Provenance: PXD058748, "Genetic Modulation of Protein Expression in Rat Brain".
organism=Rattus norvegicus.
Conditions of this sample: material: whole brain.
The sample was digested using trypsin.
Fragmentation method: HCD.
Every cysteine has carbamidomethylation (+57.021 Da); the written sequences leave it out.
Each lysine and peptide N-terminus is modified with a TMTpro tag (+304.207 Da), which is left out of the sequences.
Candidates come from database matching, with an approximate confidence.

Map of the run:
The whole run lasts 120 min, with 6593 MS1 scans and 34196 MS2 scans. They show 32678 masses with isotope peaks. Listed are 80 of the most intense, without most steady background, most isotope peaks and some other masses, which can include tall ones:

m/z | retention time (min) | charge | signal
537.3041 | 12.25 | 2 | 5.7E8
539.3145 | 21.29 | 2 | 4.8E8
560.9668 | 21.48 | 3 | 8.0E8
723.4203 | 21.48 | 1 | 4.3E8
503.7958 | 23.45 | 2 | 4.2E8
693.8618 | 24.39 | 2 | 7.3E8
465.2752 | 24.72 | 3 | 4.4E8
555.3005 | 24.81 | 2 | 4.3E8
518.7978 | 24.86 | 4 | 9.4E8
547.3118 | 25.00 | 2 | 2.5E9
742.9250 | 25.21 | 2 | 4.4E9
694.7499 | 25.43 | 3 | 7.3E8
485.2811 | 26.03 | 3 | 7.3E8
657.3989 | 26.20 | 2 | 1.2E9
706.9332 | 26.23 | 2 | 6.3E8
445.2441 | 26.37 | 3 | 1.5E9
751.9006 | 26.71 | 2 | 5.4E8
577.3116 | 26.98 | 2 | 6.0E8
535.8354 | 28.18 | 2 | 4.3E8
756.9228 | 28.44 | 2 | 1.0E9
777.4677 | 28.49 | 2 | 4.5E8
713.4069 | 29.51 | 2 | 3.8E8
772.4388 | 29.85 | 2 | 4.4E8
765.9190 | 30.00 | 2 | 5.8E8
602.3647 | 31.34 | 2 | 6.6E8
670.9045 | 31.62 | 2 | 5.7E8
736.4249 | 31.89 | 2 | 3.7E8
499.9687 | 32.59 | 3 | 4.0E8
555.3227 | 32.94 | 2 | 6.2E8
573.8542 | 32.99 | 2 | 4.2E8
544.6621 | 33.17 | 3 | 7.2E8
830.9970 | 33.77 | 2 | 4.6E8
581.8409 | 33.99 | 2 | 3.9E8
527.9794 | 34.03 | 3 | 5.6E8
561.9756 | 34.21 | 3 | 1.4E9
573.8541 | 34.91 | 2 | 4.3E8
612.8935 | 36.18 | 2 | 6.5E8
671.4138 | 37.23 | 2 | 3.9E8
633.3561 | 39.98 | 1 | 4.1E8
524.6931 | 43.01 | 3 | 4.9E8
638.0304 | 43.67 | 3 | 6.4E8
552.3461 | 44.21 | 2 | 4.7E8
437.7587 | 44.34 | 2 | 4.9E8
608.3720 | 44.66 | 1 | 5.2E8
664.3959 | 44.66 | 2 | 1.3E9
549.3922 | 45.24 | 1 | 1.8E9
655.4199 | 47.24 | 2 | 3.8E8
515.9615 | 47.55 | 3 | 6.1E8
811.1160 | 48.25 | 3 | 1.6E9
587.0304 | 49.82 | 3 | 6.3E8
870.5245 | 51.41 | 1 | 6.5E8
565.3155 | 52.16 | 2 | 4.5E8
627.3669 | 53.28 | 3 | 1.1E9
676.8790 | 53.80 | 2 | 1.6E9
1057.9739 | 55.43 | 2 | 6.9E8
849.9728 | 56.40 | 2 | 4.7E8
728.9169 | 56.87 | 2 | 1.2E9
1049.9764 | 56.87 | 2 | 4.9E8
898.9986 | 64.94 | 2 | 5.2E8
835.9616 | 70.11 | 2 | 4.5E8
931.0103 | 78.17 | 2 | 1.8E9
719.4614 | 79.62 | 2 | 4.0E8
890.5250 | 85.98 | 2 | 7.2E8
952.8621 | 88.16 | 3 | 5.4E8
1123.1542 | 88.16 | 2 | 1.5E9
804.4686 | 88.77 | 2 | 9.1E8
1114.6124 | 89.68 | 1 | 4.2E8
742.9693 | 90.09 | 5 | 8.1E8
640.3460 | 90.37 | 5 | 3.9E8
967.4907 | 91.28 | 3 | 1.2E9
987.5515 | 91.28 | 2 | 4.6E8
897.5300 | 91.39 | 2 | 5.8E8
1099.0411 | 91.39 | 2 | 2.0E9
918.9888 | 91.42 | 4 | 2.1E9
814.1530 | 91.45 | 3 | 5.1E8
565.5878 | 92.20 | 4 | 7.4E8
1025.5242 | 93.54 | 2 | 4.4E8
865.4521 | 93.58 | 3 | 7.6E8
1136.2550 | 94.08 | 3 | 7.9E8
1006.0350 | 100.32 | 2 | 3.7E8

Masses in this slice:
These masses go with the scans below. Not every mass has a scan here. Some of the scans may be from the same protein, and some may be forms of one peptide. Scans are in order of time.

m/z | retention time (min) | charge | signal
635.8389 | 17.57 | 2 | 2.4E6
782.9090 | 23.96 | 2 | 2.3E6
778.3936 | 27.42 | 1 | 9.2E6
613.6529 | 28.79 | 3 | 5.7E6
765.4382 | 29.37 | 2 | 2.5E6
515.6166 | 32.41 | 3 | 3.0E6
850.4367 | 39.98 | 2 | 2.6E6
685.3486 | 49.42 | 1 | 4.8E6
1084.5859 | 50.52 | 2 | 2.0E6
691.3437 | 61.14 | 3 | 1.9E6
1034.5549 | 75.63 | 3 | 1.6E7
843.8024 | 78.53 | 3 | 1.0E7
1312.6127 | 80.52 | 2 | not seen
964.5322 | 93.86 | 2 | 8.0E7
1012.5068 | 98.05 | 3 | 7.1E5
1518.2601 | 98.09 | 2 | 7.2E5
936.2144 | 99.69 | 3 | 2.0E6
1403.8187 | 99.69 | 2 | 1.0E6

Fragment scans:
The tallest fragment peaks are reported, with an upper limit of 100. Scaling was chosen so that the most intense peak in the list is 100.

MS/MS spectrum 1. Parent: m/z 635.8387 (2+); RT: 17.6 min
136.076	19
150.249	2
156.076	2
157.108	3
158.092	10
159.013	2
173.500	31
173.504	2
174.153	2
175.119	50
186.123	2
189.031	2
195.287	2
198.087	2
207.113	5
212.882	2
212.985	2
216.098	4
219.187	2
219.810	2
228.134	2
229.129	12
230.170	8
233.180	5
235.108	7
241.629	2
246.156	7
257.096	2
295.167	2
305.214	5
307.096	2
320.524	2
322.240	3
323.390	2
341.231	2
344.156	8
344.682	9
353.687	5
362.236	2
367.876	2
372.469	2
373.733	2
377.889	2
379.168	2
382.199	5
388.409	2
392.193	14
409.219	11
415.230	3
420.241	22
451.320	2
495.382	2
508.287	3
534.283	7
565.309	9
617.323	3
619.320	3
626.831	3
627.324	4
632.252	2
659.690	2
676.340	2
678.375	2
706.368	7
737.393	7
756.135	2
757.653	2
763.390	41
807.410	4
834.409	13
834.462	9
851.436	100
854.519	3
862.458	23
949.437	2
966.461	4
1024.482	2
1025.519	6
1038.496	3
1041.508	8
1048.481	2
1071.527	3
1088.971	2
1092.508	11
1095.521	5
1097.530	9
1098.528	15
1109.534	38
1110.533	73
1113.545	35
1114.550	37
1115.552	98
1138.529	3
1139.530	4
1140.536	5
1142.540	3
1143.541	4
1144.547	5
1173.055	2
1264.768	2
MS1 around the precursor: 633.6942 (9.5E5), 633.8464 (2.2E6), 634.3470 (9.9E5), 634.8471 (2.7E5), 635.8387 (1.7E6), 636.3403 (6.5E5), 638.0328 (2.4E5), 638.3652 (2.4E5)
Best candidate: DNTAGVYAR (almost certain, 99%)
From: Cadherin 11 (Cdh11, F1MAH6)
Peak assignments: 175.12 [y1+], 246.16 [y2+], 409.22 [y3+], 508.29 [y4+], 565.31 [y5+], 737.39 [y7+], 851.44 [y8+], 420.24 [b1+], 534.28 [b2+], 706.37 [b4+], 763.39 [b5+], 862.46 [b6+], 1025.52 [b7+], 157.11 [y1-H2O+], 158.09 [y1-NH3+], 229.13 [y2-NH3+], 392.19 [y3-NH3+], 619.32 [y6-NH3+], 834.41 [y8-NH3+], 617.32 [b3-H2O+], 678.38 [a4+], 834.46 [a6+], 626.83 [p-H2O++], 627.32 [p-NH3++], 228.13 [AGV internal], 344.16 [NTAG internal], 136.08 [imm Y], 305.21 [intact tag]

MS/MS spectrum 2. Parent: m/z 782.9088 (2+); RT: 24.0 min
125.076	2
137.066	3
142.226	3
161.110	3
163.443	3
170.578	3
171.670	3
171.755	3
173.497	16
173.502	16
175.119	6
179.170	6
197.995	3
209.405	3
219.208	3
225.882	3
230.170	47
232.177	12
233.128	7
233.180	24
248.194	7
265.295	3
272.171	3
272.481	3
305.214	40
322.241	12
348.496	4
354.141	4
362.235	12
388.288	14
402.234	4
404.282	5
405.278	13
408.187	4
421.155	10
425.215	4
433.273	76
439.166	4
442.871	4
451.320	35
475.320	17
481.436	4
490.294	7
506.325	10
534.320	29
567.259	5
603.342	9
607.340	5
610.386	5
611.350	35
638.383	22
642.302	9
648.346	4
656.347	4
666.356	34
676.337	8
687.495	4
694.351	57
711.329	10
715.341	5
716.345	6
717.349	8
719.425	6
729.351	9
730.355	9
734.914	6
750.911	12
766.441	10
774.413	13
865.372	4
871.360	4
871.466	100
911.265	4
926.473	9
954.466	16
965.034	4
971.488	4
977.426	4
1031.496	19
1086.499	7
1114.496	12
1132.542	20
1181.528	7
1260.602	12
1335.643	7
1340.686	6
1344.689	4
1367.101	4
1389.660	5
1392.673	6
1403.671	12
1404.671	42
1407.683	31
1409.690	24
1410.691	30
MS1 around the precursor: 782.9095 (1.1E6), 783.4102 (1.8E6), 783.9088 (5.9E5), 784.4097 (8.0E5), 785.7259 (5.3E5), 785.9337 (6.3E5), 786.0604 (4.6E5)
Best candidate: QTCPYCK (almost certain, 99%)
From: Ring finger protein 121 (Rnf121, A0A8I6AJW1)
Peak assignments: 451.32 [y1+], 611.35 [y2+], 774.41 [y3+], 871.47 [y4+], 1031.50 [y5+], 1132.54 [y6+], 433.27 [b1+], 534.32 [b2+], 694.35 [b3+], 954.47 [b5+], 1114.50 [b6+], 676.34 [b3-H2O+], 405.28 [a1+], 506.33 [a2+], 666.36 [a3+], 926.47 [a5+], 1086.50 [a6+], 421.16 [CPY internal], 305.21 [intact tag]

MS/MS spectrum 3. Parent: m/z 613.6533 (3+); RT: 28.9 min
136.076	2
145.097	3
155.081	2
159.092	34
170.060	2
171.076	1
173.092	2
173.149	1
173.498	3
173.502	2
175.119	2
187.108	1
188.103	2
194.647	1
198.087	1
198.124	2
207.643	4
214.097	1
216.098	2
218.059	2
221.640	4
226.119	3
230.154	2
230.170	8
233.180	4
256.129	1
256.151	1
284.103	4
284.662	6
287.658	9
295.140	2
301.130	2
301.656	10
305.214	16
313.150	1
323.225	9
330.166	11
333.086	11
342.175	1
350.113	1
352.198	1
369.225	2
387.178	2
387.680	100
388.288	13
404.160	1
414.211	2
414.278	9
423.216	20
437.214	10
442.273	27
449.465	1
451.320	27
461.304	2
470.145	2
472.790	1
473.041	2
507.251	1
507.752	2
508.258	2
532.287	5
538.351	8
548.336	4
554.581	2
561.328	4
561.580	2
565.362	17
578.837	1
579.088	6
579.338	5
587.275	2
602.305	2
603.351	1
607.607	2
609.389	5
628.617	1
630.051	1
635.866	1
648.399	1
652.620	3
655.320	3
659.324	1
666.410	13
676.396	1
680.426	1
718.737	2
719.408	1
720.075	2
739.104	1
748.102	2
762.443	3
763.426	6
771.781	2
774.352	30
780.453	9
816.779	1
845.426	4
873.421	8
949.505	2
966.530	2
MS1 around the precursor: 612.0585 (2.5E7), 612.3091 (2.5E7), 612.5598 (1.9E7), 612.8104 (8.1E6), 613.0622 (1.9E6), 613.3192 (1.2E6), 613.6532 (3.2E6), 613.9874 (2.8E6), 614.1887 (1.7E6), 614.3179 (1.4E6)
Best candidate: HCGDVWNTNK (almost certain, 99%)
From: Coiled-coil domain-containing protein 127 (Ccdc127, Q6PEB9)
Peak assignments: 451.32 [y1+], 565.36 [y2+], 666.41 [y3+], 780.45 [y4+], 966.53 [y5+], 442.27 [b1+], 221.64 [b1++], 602.31 [b2+], 301.66 [b2++], 659.32 [b3+], 330.17 [b3++], 774.35 [b4+], 387.68 [b4++], 873.42 [b5+], 437.21 [b5++], 587.28 [b7++], 548.34 [y2-NH3+], 648.40 [y3-H2O+], 762.44 [y4-H2O+], 763.43 [y4-NH3+], 949.51 [y5-NH3+], 414.28 [a1+], 845.43 [a5+], 188.10 [NT-CO internal], 198.09 [NT-H2O internal], 216.10 [NT internal], 218.06 [CG internal], 301.13 [WN internal], 333.09 [CGD internal], 159.09 [imm W], 305.21 [intact tag]

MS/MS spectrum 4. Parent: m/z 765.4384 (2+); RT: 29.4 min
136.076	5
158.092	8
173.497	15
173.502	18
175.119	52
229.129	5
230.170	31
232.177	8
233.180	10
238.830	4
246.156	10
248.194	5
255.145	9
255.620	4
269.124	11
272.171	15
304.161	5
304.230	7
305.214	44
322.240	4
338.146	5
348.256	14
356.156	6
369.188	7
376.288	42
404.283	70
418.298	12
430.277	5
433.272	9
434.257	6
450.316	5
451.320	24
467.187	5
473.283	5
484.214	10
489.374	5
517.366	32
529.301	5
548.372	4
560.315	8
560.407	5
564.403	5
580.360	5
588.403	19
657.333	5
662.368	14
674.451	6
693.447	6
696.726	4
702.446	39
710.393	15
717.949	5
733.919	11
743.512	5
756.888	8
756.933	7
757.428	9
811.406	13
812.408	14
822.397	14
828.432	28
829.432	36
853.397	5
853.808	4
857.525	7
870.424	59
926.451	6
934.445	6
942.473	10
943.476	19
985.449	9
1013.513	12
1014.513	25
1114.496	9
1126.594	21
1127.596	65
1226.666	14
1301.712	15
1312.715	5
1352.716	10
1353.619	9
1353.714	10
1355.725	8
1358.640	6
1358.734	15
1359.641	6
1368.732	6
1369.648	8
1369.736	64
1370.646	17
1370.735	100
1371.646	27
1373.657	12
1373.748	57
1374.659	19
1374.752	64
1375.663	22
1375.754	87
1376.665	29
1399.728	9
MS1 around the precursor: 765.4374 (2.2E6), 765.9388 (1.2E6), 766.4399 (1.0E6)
Best candidate: VLANPGNSQVAR (almost certain, 99%)
From: Importin subunit beta-1 (Kpnb1, P52296)
Peak assignments: 175.12 [y1+], 246.16 [y2+], 473.28 [y4+], 560.32 [y5+], 828.43 [y8+], 942.47 [y9+], 1013.51 [y10+], 1126.59 [y11+], 404.28 [b1+], 517.37 [b2+], 588.40 [b3+], 702.45 [b4+], 158.09 [y1-NH3+], 229.13 [y2-NH3+], 657.33 [y6-NH3+], 811.41 [y8-NH3+], 376.29 [a1+], 489.37 [a2+], 560.41 [a3+], 674.45 [a4+], 269.12 [NPG internal], 356.16 [PGNS internal], 484.21 [PGNSQ internal], 305.21 [intact tag], 812.41 [y8-NH3+ isotope]
Probable co-eluting peptide: IEDCPINNPR, charge 2, m/z 766.39; its peaks: 272.17 [y2+], 662.37 [b3+], 710.39 [y6+], 822.40 [b4+], 870.42 [y7+], 985.45 [y8+], 1114.50 [y9+]

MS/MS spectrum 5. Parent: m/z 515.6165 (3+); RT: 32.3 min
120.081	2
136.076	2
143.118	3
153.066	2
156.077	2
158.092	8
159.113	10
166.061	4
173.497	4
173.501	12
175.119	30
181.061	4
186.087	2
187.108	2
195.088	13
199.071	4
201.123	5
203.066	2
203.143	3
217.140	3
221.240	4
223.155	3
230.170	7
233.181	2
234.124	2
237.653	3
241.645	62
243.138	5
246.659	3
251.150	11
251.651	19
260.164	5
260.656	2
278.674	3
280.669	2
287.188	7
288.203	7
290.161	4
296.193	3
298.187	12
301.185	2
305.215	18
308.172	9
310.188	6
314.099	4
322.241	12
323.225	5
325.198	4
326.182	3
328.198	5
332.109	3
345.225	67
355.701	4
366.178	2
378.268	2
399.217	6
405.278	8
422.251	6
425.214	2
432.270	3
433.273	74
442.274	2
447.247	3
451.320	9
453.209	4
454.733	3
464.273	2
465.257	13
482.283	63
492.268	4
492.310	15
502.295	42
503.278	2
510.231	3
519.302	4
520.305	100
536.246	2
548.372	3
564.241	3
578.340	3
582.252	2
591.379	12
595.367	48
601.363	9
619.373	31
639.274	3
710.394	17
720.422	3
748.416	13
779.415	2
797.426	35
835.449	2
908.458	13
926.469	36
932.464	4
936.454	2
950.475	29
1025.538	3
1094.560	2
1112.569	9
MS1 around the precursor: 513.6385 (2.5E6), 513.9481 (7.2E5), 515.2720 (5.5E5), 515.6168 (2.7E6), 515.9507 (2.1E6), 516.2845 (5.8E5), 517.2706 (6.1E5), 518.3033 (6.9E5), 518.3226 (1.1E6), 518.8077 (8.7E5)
Best candidate: QSVESDIHGLR (almost certain, 99%)
From: Keratin, type I cytoskeletal 18 (Krt18, Q5BJY9) (or a close relative)
Peak assignments: 175.12 [y1+], 288.20 [y2+], 345.23 [y3+], 482.28 [y4+], 241.65 [y4++], 595.37 [y5+], 298.19 [y5++], 710.39 [y6+], 355.70 [y6++], 797.43 [y7+], 399.22 [y7++], 926.47 [y8+], 1025.54 [y9+], 1112.57 [y10+], 433.27 [b1+], 520.31 [b2+], 619.37 [b3+], 748.42 [b4+], 835.45 [b5+], 950.48 [b6+], 158.09 [y1-NH3+], 328.20 [y3-NH3+], 464.27 [y4-H2O+], 465.26 [y4-NH3+], 578.34 [y5-NH3+], 779.42 [y7-H2O+], 908.46 [y8-H2O+], 454.73 [y8-H2O++], 1094.56 [y10-H2O+], 502.30 [b2-H2O+], 503.28 [b2-NH3+], 601.36 [b3-H2O+], 932.46 [b6-H2O+], 405.28 [a1+], 492.31 [a2+], 591.38 [a3+], 720.42 [a4+], 159.11 [SV-CO internal], 187.11 [SV internal], 195.09 [HG internal], 203.07 [SD internal], 223.16 [IH-CO internal], 251.15 [IH internal], 308.17 [IHG internal], 314.10 [ESD-H2O internal], 332.11 [ESD internal], 366.18 [DIH internal], 453.21 [SDIH internal], 305.22 [intact tag]

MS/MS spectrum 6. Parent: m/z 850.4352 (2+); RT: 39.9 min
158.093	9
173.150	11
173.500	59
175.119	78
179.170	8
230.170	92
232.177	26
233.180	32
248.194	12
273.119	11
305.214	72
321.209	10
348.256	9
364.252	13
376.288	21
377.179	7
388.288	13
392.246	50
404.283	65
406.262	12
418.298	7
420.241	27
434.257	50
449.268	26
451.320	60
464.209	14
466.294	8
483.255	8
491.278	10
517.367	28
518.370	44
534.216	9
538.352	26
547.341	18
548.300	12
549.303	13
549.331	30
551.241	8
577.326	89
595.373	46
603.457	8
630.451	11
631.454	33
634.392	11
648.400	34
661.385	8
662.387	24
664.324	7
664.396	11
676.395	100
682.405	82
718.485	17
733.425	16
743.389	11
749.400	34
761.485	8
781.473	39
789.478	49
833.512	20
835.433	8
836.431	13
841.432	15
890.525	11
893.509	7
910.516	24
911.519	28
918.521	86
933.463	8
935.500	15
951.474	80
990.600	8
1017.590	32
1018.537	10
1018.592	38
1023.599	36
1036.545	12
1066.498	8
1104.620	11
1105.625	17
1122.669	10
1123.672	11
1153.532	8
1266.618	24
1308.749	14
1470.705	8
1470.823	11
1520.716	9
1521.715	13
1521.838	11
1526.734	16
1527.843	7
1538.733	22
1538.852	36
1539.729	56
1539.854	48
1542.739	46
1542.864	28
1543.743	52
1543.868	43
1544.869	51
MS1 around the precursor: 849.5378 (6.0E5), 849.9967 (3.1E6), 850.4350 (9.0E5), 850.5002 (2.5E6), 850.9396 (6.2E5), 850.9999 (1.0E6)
Best candidate: ELSDSVTLSSSDR (almost certain, 99%)
From: Nuclear pore complex protein Nup155 (Nup155, P37199)
Peak assignments: 175.12 [y1+], 377.18 [y3+], 464.21 [y4+], 551.24 [y5+], 664.32 [y6+], 951.47 [y9+], 1066.50 [y10+], 1153.53 [y11+], 1266.62 [y12+], 434.26 [b1+], 547.34 [b2+], 749.40 [b4+], 836.43 [b5+], 935.50 [b6+], 1036.55 [b7+], 158.09 [y1-NH3+], 273.12 [y2-NH3+], 534.22 [y5-NH3+], 933.46 [y9-H2O+], 1018.54 [b7-H2O+], 406.26 [a1+], 841.43 [p-H2O++], 305.21 [intact tag]
Probable co-eluting peptide: SGQVLEVSGSK, charge 2, m/z 850.00; its peaks: 449.27 [b2+], 451.32 [y1+], 538.35 [y2+], 577.33 [b3+], 595.37 [y3+], 676.40 [b4+], 682.41 [y4+], 781.47 [y5+], 789.48 [b5+], 910.52 [y6+], 918.52 [b6+], 1017.59 [b7+], 1023.60 [y7+], 1104.62 [b8+], 1122.67 [y8+]

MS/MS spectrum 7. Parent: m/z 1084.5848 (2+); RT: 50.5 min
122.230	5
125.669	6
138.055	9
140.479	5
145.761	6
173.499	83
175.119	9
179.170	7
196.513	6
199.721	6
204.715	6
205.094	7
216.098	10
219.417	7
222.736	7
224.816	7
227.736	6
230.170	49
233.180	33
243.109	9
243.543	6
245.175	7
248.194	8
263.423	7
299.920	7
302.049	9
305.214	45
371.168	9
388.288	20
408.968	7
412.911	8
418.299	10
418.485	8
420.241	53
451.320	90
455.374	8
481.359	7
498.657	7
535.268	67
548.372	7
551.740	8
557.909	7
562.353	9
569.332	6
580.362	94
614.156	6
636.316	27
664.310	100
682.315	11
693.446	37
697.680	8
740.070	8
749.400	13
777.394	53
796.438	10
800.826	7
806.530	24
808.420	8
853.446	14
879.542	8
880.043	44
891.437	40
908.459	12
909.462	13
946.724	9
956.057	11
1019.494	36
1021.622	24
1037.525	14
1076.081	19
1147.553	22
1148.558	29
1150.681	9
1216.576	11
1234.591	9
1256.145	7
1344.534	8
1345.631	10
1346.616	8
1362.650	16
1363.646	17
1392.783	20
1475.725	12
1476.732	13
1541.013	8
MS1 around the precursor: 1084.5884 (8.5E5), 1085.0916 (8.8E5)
Best candidate: DDEINQQSQLIEK (almost certain, 99%)
From: Kinesin heavy chain isoform 5A (Kif5a, Q6QLM7)
Peak assignments: 451.32 [y1+], 580.36 [y2+], 693.45 [y3+], 806.53 [y4+], 1021.62 [y6+], 420.24 [b1+], 535.27 [b2+], 664.31 [b3+], 777.39 [b4+], 891.44 [b5+], 1019.49 [b6+], 1147.55 [b7+], 1234.59 [b8+], 1362.65 [b9+], 1475.73 [b10+], 562.35 [y2-H2O+], 1216.58 [b8-H2O+], 636.32 [a3+], 749.40 [a4+], 1076.08 [p-NH3++], 216.10 [QS internal], 243.11 [NQ internal], 371.17 [NQQ internal], 305.21 [intact tag], 1148.56 [b7+ isotope], 1363.65 [b9+ isotope], 1476.73 [b10+ isotope]

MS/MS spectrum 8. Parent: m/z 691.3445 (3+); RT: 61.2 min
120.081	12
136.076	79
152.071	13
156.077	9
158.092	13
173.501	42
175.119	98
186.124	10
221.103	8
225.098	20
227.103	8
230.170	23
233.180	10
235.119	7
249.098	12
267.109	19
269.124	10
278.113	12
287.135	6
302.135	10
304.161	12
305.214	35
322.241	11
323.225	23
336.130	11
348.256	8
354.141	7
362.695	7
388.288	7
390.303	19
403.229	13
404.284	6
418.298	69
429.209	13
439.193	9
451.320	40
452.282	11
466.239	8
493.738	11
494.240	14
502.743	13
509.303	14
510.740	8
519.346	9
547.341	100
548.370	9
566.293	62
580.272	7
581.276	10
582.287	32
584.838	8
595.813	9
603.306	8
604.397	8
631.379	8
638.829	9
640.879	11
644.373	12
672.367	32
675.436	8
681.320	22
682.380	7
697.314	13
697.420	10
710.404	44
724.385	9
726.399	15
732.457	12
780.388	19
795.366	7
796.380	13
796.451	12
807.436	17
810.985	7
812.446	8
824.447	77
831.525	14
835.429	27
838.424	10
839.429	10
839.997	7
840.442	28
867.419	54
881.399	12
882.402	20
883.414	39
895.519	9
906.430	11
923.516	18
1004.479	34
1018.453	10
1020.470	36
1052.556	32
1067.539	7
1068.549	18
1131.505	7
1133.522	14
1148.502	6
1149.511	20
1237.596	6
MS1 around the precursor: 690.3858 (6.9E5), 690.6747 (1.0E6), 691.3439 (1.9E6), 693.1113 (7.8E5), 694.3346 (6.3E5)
Best candidate: FGYYPPHVDPEYAGR (highly likely, 95%)
From: Protein turtle homolog B (Igsf9b, D3ZB51)
Peak assignments: 175.12 [y1+], 466.24 [y4+], 906.43 [y8+], 1237.60 [y11+], 452.28 [b1+], 509.30 [b2+], 672.37 [b3+], 835.43 [b4+], 158.09 [y1-NH3+], 644.37 [a3+], 807.44 [a4+], 120.08 [imm F], 136.08 [imm Y], 305.21 [intact tag]

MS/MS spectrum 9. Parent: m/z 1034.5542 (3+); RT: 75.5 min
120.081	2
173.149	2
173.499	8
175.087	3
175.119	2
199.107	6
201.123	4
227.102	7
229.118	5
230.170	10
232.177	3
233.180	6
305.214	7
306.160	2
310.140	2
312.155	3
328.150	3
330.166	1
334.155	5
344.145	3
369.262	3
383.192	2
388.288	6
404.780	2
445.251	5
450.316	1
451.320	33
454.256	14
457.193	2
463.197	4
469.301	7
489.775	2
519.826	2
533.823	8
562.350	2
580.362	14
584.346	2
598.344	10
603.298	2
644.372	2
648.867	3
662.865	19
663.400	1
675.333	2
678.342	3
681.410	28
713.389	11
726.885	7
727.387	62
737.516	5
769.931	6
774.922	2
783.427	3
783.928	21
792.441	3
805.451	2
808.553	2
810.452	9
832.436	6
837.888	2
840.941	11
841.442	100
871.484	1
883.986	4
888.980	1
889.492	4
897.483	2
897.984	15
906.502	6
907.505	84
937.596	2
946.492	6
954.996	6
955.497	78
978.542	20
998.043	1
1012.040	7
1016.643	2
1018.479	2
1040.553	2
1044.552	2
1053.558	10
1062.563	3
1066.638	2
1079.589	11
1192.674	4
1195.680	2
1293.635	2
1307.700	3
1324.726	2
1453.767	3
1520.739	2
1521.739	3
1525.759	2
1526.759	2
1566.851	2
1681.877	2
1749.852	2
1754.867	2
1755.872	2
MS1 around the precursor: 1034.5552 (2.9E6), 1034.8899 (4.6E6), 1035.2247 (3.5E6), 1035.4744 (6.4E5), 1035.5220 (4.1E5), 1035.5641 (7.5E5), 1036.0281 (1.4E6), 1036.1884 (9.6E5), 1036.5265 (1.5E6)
Best candidate: KAEEEEEIDIDLTAPETEK (almost certain, 99%)
From: Purkinje cell protein 4-like 1 (Pcp4l1, A0A8I6AUS6)
Peak assignments: 451.32 [y1+], 580.36 [y2+], 681.41 [y3+], 810.45 [y4+], 907.51 [y5+], 454.26 [y5++], 978.54 [y6+], 489.78 [y6++], 1079.59 [y7+], 1192.67 [y8+], 1307.70 [y9+], 737.52 [b1+], 369.26 [b1++], 808.55 [b2+], 404.78 [b2++], 937.60 [b3+], 469.30 [b3++], 1066.64 [b4+], 533.82 [b4++], 1195.68 [b5+], 598.34 [b5++], 1324.73 [b6+], 662.87 [b6++], 1453.77 [b7+], 727.39 [b7++], 1566.85 [b8+], 783.93 [b8++], 1681.88 [b9+], 841.44 [b9++], 897.98 [b10++], 955.50 [b11++], 1012.04 [b12++], 1062.56 [b13++], 562.35 [y2-H2O+], 663.40 [y3-H2O+], 792.44 [y4-H2O+], 889.49 [y5-H2O+], 445.25 [y5-H2O++], 774.92 [b8-H2O++], 832.44 [b9-H2O++], 888.98 [b10-H2O++], 946.49 [b11-H2O++], 1053.56 [b13-H2O++], 199.11 [PE-CO internal], 201.12 [ID-CO internal], 227.10 [PE internal], 229.12 [ID internal], 310.14 [PET-H2O internal], 312.16 [DLT-H2O internal], 328.15 [PET internal], 330.17 [DLT internal], 344.15 [DID internal], 457.19 [PETE internal], 305.21 [intact tag]

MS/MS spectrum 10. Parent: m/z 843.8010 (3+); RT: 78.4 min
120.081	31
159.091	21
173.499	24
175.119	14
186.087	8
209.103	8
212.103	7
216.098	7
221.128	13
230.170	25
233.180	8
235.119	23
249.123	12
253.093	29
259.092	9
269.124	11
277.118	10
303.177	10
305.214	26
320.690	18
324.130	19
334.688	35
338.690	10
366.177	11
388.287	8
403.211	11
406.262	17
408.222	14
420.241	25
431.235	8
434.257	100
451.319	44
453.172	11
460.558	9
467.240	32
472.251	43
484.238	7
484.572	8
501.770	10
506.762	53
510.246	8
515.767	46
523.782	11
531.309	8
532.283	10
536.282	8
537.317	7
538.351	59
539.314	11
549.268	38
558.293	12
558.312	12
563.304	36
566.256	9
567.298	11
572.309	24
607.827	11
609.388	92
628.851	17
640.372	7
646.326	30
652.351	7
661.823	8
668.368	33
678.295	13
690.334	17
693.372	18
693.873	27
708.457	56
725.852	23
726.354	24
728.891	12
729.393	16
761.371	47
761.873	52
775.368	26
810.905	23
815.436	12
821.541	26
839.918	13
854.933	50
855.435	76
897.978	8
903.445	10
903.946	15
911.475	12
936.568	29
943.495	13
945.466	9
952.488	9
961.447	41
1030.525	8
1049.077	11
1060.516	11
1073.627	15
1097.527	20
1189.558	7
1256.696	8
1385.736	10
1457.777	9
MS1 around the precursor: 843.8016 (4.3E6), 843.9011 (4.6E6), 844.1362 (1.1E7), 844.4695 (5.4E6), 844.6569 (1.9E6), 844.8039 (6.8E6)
Best candidate: EPHFQSLLEAHDIVASK (almost certain, 99%)
From: Protein associated with LIN7 2, MAGUK p55 family member (Pals2, A0A0G2K4N7)
Peak assignments: 451.32 [y1+], 538.35 [y2+], 609.39 [y3+], 708.46 [y4+], 821.54 [y5+], 936.57 [y6+], 1073.63 [y7+], 537.32 [y7++], 434.26 [b1+], 531.31 [b2+], 668.37 [b3+], 334.69 [b3++], 815.44 [b4+], 408.22 [b4++], 943.50 [b5+], 472.25 [b5++], 1030.53 [b6+], 515.77 [b6++], 572.31 [b7++], 1256.70 [b8+], 628.85 [b8++], 1385.74 [b9+], 693.37 [b9++], 728.89 [b10++], 854.93 [b12++], 911.48 [b13++], 506.76 [b6-H2O++], 563.30 [b7-H2O++], 952.49 [b14-NH3++], 406.26 [a1+], 640.37 [a3+], 209.10 [AH internal], 216.10 [QS internal], 235.12 [PH internal], 253.09 [HD internal], 324.13 [AHD internal], 366.18 [HDI internal], 453.17 [EAHD internal], 510.25 [PHFQ internal], 120.08 [imm F], 305.21 [intact tag], 693.87 [b9++ isotope], 729.39 [b10++ isotope], 855.44 [b12++ isotope]

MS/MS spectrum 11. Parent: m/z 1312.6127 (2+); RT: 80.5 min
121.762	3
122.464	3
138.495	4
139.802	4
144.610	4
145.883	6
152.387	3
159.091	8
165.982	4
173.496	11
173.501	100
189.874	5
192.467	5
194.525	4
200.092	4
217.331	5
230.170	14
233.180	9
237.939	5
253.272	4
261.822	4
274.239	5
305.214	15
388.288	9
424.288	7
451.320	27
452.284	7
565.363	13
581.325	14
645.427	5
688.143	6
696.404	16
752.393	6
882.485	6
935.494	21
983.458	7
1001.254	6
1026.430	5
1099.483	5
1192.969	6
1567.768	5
Best candidate: FEGNCAEQDGSGWWMNK (almost certain, 99%)
From: Fibrinogen gamma chain (Fgg, P02680)
Peak assignments: 451.32 [y1+], 565.36 [y2+], 696.40 [y3+], 882.49 [y4+], 452.28 [b1+], 581.33 [b2+], 752.39 [b4+], 983.46 [b6+], 424.29 [a1+], 159.09 [imm W], 305.21 [intact tag]

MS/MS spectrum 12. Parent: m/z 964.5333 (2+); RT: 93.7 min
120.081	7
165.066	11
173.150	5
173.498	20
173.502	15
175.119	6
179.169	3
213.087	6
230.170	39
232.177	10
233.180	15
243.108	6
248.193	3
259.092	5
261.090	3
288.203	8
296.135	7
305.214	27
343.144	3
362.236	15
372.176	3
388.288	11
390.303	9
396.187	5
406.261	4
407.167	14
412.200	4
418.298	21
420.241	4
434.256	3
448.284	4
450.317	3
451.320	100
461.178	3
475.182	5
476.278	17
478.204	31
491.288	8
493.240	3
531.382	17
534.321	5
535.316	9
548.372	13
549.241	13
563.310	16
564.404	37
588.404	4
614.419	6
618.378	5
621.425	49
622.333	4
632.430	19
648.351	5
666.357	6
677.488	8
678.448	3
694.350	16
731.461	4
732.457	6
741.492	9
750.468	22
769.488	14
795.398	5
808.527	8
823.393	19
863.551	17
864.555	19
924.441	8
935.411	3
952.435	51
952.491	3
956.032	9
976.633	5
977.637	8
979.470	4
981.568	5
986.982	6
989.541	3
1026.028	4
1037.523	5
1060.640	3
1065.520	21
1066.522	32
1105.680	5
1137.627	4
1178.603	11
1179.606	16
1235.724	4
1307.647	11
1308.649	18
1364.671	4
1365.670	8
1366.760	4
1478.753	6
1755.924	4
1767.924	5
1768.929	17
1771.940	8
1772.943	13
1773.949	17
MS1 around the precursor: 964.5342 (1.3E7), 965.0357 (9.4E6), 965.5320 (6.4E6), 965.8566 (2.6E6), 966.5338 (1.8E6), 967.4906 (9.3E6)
Best candidate: GNSMEEILEGLK (almost certain, 99%)
From: Serine protease inhibitor A3N (Serpina3n, P09006)
Peak assignments: 451.32 [y1+], 564.40 [y2+], 621.43 [y3+], 750.47 [y4+], 863.55 [y5+], 976.63 [y6+], 1105.68 [y7+], 362.24 [b1+], 476.28 [b2+], 563.31 [b3+], 694.35 [b4+], 823.39 [b5+], 952.44 [b6+], 1065.52 [b7+], 1178.60 [b8+], 1307.65 [b9+], 1364.67 [b10+], 732.46 [y4-H2O+], 935.41 [b6-NH3+], 448.28 [a2+], 535.32 [a3+], 666.36 [a4+], 795.40 [a5+], 924.44 [a6+], 1037.52 [a7+], 372.18 [EEI internal], 305.21 [intact tag], 1179.61 [b8+ isotope]

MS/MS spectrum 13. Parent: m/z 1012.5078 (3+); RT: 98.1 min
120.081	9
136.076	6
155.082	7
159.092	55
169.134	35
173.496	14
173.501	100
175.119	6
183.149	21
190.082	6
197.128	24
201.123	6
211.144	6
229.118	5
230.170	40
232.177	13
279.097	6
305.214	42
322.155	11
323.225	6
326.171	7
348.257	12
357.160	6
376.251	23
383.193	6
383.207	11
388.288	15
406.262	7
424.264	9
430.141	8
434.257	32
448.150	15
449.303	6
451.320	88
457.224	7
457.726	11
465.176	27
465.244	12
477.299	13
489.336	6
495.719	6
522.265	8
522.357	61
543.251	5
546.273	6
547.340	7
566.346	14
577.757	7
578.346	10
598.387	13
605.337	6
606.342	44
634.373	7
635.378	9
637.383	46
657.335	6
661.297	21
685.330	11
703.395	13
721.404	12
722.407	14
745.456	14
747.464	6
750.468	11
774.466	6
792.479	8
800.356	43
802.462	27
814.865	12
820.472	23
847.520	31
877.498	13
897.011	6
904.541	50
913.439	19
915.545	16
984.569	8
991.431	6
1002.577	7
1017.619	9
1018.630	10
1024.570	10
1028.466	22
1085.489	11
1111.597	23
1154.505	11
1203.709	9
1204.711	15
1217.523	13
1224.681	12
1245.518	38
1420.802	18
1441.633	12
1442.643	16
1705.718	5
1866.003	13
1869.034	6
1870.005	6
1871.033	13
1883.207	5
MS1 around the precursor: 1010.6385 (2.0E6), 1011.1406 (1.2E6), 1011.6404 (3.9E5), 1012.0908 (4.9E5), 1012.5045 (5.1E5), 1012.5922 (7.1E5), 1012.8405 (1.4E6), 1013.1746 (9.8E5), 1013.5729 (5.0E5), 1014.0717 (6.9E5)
Best candidate: CGYDLDGCPVWYDIIGPLDAK (almost certain, 99%)
From: SEC14-like protein 2 (Sec14l2, Q99MS0)
Peak assignments: 451.32 [y1+], 522.36 [y2+], 637.38 [y3+], 750.47 [y4+], 847.52 [y5+], 424.26 [y5++], 904.54 [y6+], 1017.62 [y7+], 465.24 [b1+], 522.27 [b2+], 685.33 [b3+], 800.36 [b4+], 913.44 [b5+], 1028.47 [b6+], 1085.49 [b7+], 1245.52 [b8+], 1441.63 [b10+], 657.34 [a3+], 1217.52 [a8+], 326.17 [PLD internal], 357.16 [CPV internal], 383.19 [GPLD internal], 383.21 [PVW internal], 430.14 [DGCP internal], 465.18 [WYD internal], 546.27 [PVWY internal], 661.30 [PVWYD internal], 136.08 [imm Y], 159.09 [imm W], 305.21 [intact tag], 1018.63 [y7+ isotope], 1442.64 [b10+ isotope]

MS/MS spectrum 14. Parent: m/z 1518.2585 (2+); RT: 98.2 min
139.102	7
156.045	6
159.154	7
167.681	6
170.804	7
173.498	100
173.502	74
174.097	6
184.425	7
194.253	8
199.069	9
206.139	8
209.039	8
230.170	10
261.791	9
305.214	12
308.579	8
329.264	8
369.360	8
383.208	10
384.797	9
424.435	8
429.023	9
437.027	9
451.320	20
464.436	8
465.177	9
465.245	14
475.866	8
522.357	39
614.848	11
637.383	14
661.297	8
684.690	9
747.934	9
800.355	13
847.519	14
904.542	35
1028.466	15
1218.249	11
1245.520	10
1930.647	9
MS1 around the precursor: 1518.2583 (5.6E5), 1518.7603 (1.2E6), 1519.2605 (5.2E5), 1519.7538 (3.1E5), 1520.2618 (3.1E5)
Same neutral mass as scan 13, at another charge and at about the same time. The peaks in common include that scan's b4+, b6+, b8+, y1+, y2+, y3+, y5+ and y6+.
Best candidate: CGYDLDGCPVWYDIIGPLDAK (highly likely, 90%)
From: SEC14-like protein 2 (Sec14l2, Q99MS0)
Peak assignments: 451.32 [y1+], 522.36 [y2+], 637.38 [y3+], 847.52 [y5+], 904.54 [y6+], 465.25 [b1+], 800.36 [b4+], 1028.47 [b6+], 1245.52 [b8+], 383.21 [PVW internal], 465.18 [WYD internal], 661.30 [PVWYD internal], 305.21 [intact tag]

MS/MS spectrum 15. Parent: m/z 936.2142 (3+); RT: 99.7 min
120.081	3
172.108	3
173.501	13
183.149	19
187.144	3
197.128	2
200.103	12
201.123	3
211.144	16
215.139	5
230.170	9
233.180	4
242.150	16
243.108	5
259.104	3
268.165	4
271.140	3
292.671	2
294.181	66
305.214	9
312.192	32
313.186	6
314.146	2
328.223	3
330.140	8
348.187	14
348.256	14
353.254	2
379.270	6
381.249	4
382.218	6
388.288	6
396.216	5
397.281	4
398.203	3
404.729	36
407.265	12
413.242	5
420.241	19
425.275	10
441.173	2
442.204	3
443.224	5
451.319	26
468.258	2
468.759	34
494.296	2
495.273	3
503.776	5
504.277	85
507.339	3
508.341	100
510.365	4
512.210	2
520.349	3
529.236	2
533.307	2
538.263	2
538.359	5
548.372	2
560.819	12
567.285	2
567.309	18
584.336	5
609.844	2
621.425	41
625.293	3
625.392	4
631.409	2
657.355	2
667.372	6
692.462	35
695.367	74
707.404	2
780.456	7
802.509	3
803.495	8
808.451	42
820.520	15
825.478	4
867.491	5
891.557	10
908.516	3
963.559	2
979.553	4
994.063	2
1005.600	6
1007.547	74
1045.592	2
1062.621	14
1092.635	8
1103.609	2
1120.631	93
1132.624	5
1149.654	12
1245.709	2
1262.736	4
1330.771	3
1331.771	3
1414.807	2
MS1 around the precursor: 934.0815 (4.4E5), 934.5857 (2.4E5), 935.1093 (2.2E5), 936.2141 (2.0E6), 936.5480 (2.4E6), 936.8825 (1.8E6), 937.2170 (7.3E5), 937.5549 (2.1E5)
Best candidate: DFQLQALPLTLLSGNAQALGK (almost certain, 99%)
From: Diacylglycerol kinase theta (Dgkq, D3ZEY4)
Peak assignments: 451.32 [y1+], 508.34 [y2+], 621.43 [y3+], 692.46 [y4+], 820.52 [y5+], 891.56 [y6+], 1005.60 [y7+], 1062.62 [y8+], 1149.65 [y9+], 1262.74 [y10+], 420.24 [b1+], 567.31 [b2+], 695.37 [b3+], 808.45 [b4+], 1007.55 [b6+], 1120.63 [b7+], 1330.77 [b9+], 803.50 [y5-NH3+], 1045.59 [y8-NH3+], 1132.62 [y9-NH3+], 1245.71 [y10-NH3+], 1103.61 [b7-NH3+], 667.37 [a3+], 780.46 [a4+], 979.55 [a6+], 1092.64 [a7+], 172.11 [QA-CO internal], 183.15 [LP-CO internal], 187.14 [LT-CO internal], 197.13 [LT-H2O internal], 200.10 [QA internal], 201.12 [LS internal], 211.14 [LP internal], 215.14 [LT internal], 242.15 [QL internal], 243.11 [GNA internal], 259.10 [SGN internal], 271.14 [AQA internal], 294.18 [PLT-H2O internal], 312.19 [PLT internal], 313.19 [LQA internal], 314.15 [NAQ internal], 328.22 [LTL internal], 330.14 [SGNA internal], 425.28 [LPLT internal], 538.36 [PLTLL internal], 625.39 [PLTLLS internal], 120.08 [imm F], 305.21 [intact tag], 1331.77 [b9+ isotope]

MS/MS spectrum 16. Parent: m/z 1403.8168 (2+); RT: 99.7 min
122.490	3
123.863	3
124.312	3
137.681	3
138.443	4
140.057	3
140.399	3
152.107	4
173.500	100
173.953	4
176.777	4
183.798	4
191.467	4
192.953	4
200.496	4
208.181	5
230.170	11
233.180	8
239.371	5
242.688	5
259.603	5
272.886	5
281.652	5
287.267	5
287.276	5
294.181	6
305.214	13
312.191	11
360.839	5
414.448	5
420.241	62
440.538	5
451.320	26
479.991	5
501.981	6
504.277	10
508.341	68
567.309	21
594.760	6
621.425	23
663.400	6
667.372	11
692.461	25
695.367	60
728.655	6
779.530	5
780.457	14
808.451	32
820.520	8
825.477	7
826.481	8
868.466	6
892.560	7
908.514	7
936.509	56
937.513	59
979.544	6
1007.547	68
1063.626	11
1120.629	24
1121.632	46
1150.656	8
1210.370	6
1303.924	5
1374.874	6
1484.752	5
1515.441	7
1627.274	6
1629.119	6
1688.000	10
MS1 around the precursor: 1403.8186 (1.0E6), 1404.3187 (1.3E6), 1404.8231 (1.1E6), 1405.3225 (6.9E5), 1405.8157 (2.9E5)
Same neutral mass as scan 15, in a different charge state and at about the same time. Recurring here: that scan's b4+, b6+, b7+, y1+, y2+, y3+, y4+ and y5+.
Best candidate: DFQLQALPLTLLSGNAQALGK (almost certain, 99%)
From: Diacylglycerol kinase theta (Dgkq, D3ZEY4)
Peak assignments: 451.32 [y1+], 508.34 [y2+], 621.43 [y3+], 692.46 [y4+], 820.52 [y5+], 420.24 [b1+], 567.31 [b2+], 695.37 [b3+], 808.45 [b4+], 936.51 [b5+], 1007.55 [b6+], 1120.63 [b7+], 667.37 [a3+], 780.46 [a4+], 908.51 [a5+], 294.18 [PLT-H2O internal], 312.19 [PLT internal], 305.21 [intact tag], 937.51 [b5+ isotope]

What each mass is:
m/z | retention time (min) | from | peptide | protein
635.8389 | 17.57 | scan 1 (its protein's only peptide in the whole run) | DNTAGVYAR | Cdh11 (rests on one peptide)
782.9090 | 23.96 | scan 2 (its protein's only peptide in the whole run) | QTCPYCK | Rnf121 (rests on one peptide)
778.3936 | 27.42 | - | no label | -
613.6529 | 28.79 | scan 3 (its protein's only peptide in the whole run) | HCGDVWNTNK | Ccdc127 (rests on one peptide)
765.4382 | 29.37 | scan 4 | VLANPGNSQVAR | Kpnb1
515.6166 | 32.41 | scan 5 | QSVESDIHGLR | Krt18 (or a close relative)
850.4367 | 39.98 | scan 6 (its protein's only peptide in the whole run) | ELSDSVTLSSSDR | Nup155 (rests on one peptide)
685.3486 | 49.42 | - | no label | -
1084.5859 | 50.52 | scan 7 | DDEINQQSQLIEK | Kif5a
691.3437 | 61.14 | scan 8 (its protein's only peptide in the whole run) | FGYYPPHVDPEYAGR | Igsf9b (rests on one peptide)
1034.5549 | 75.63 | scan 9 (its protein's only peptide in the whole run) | KAEEEEEIDIDLTAPETEK | Pcp4l1 (rests on one peptide)
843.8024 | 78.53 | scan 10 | EPHFQSLLEAHDIVASK | Pals2
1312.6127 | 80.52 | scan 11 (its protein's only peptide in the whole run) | FEGNCAEQDGSGWWMNK | Fgg (rests on one peptide)
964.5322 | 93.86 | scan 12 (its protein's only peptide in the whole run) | GNSMEEILEGLK | Serpina3n (rests on one peptide)
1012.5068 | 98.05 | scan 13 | CGYDLDGCPVWYDIIGPLDAK | Sec14l2
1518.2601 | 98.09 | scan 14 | CGYDLDGCPVWYDIIGPLDAK | Sec14l2
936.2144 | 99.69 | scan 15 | DFQLQALPLTLLSGNAQALGK | Dgkq
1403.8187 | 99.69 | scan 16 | DFQLQALPLTLLSGNAQALGK | Dgkq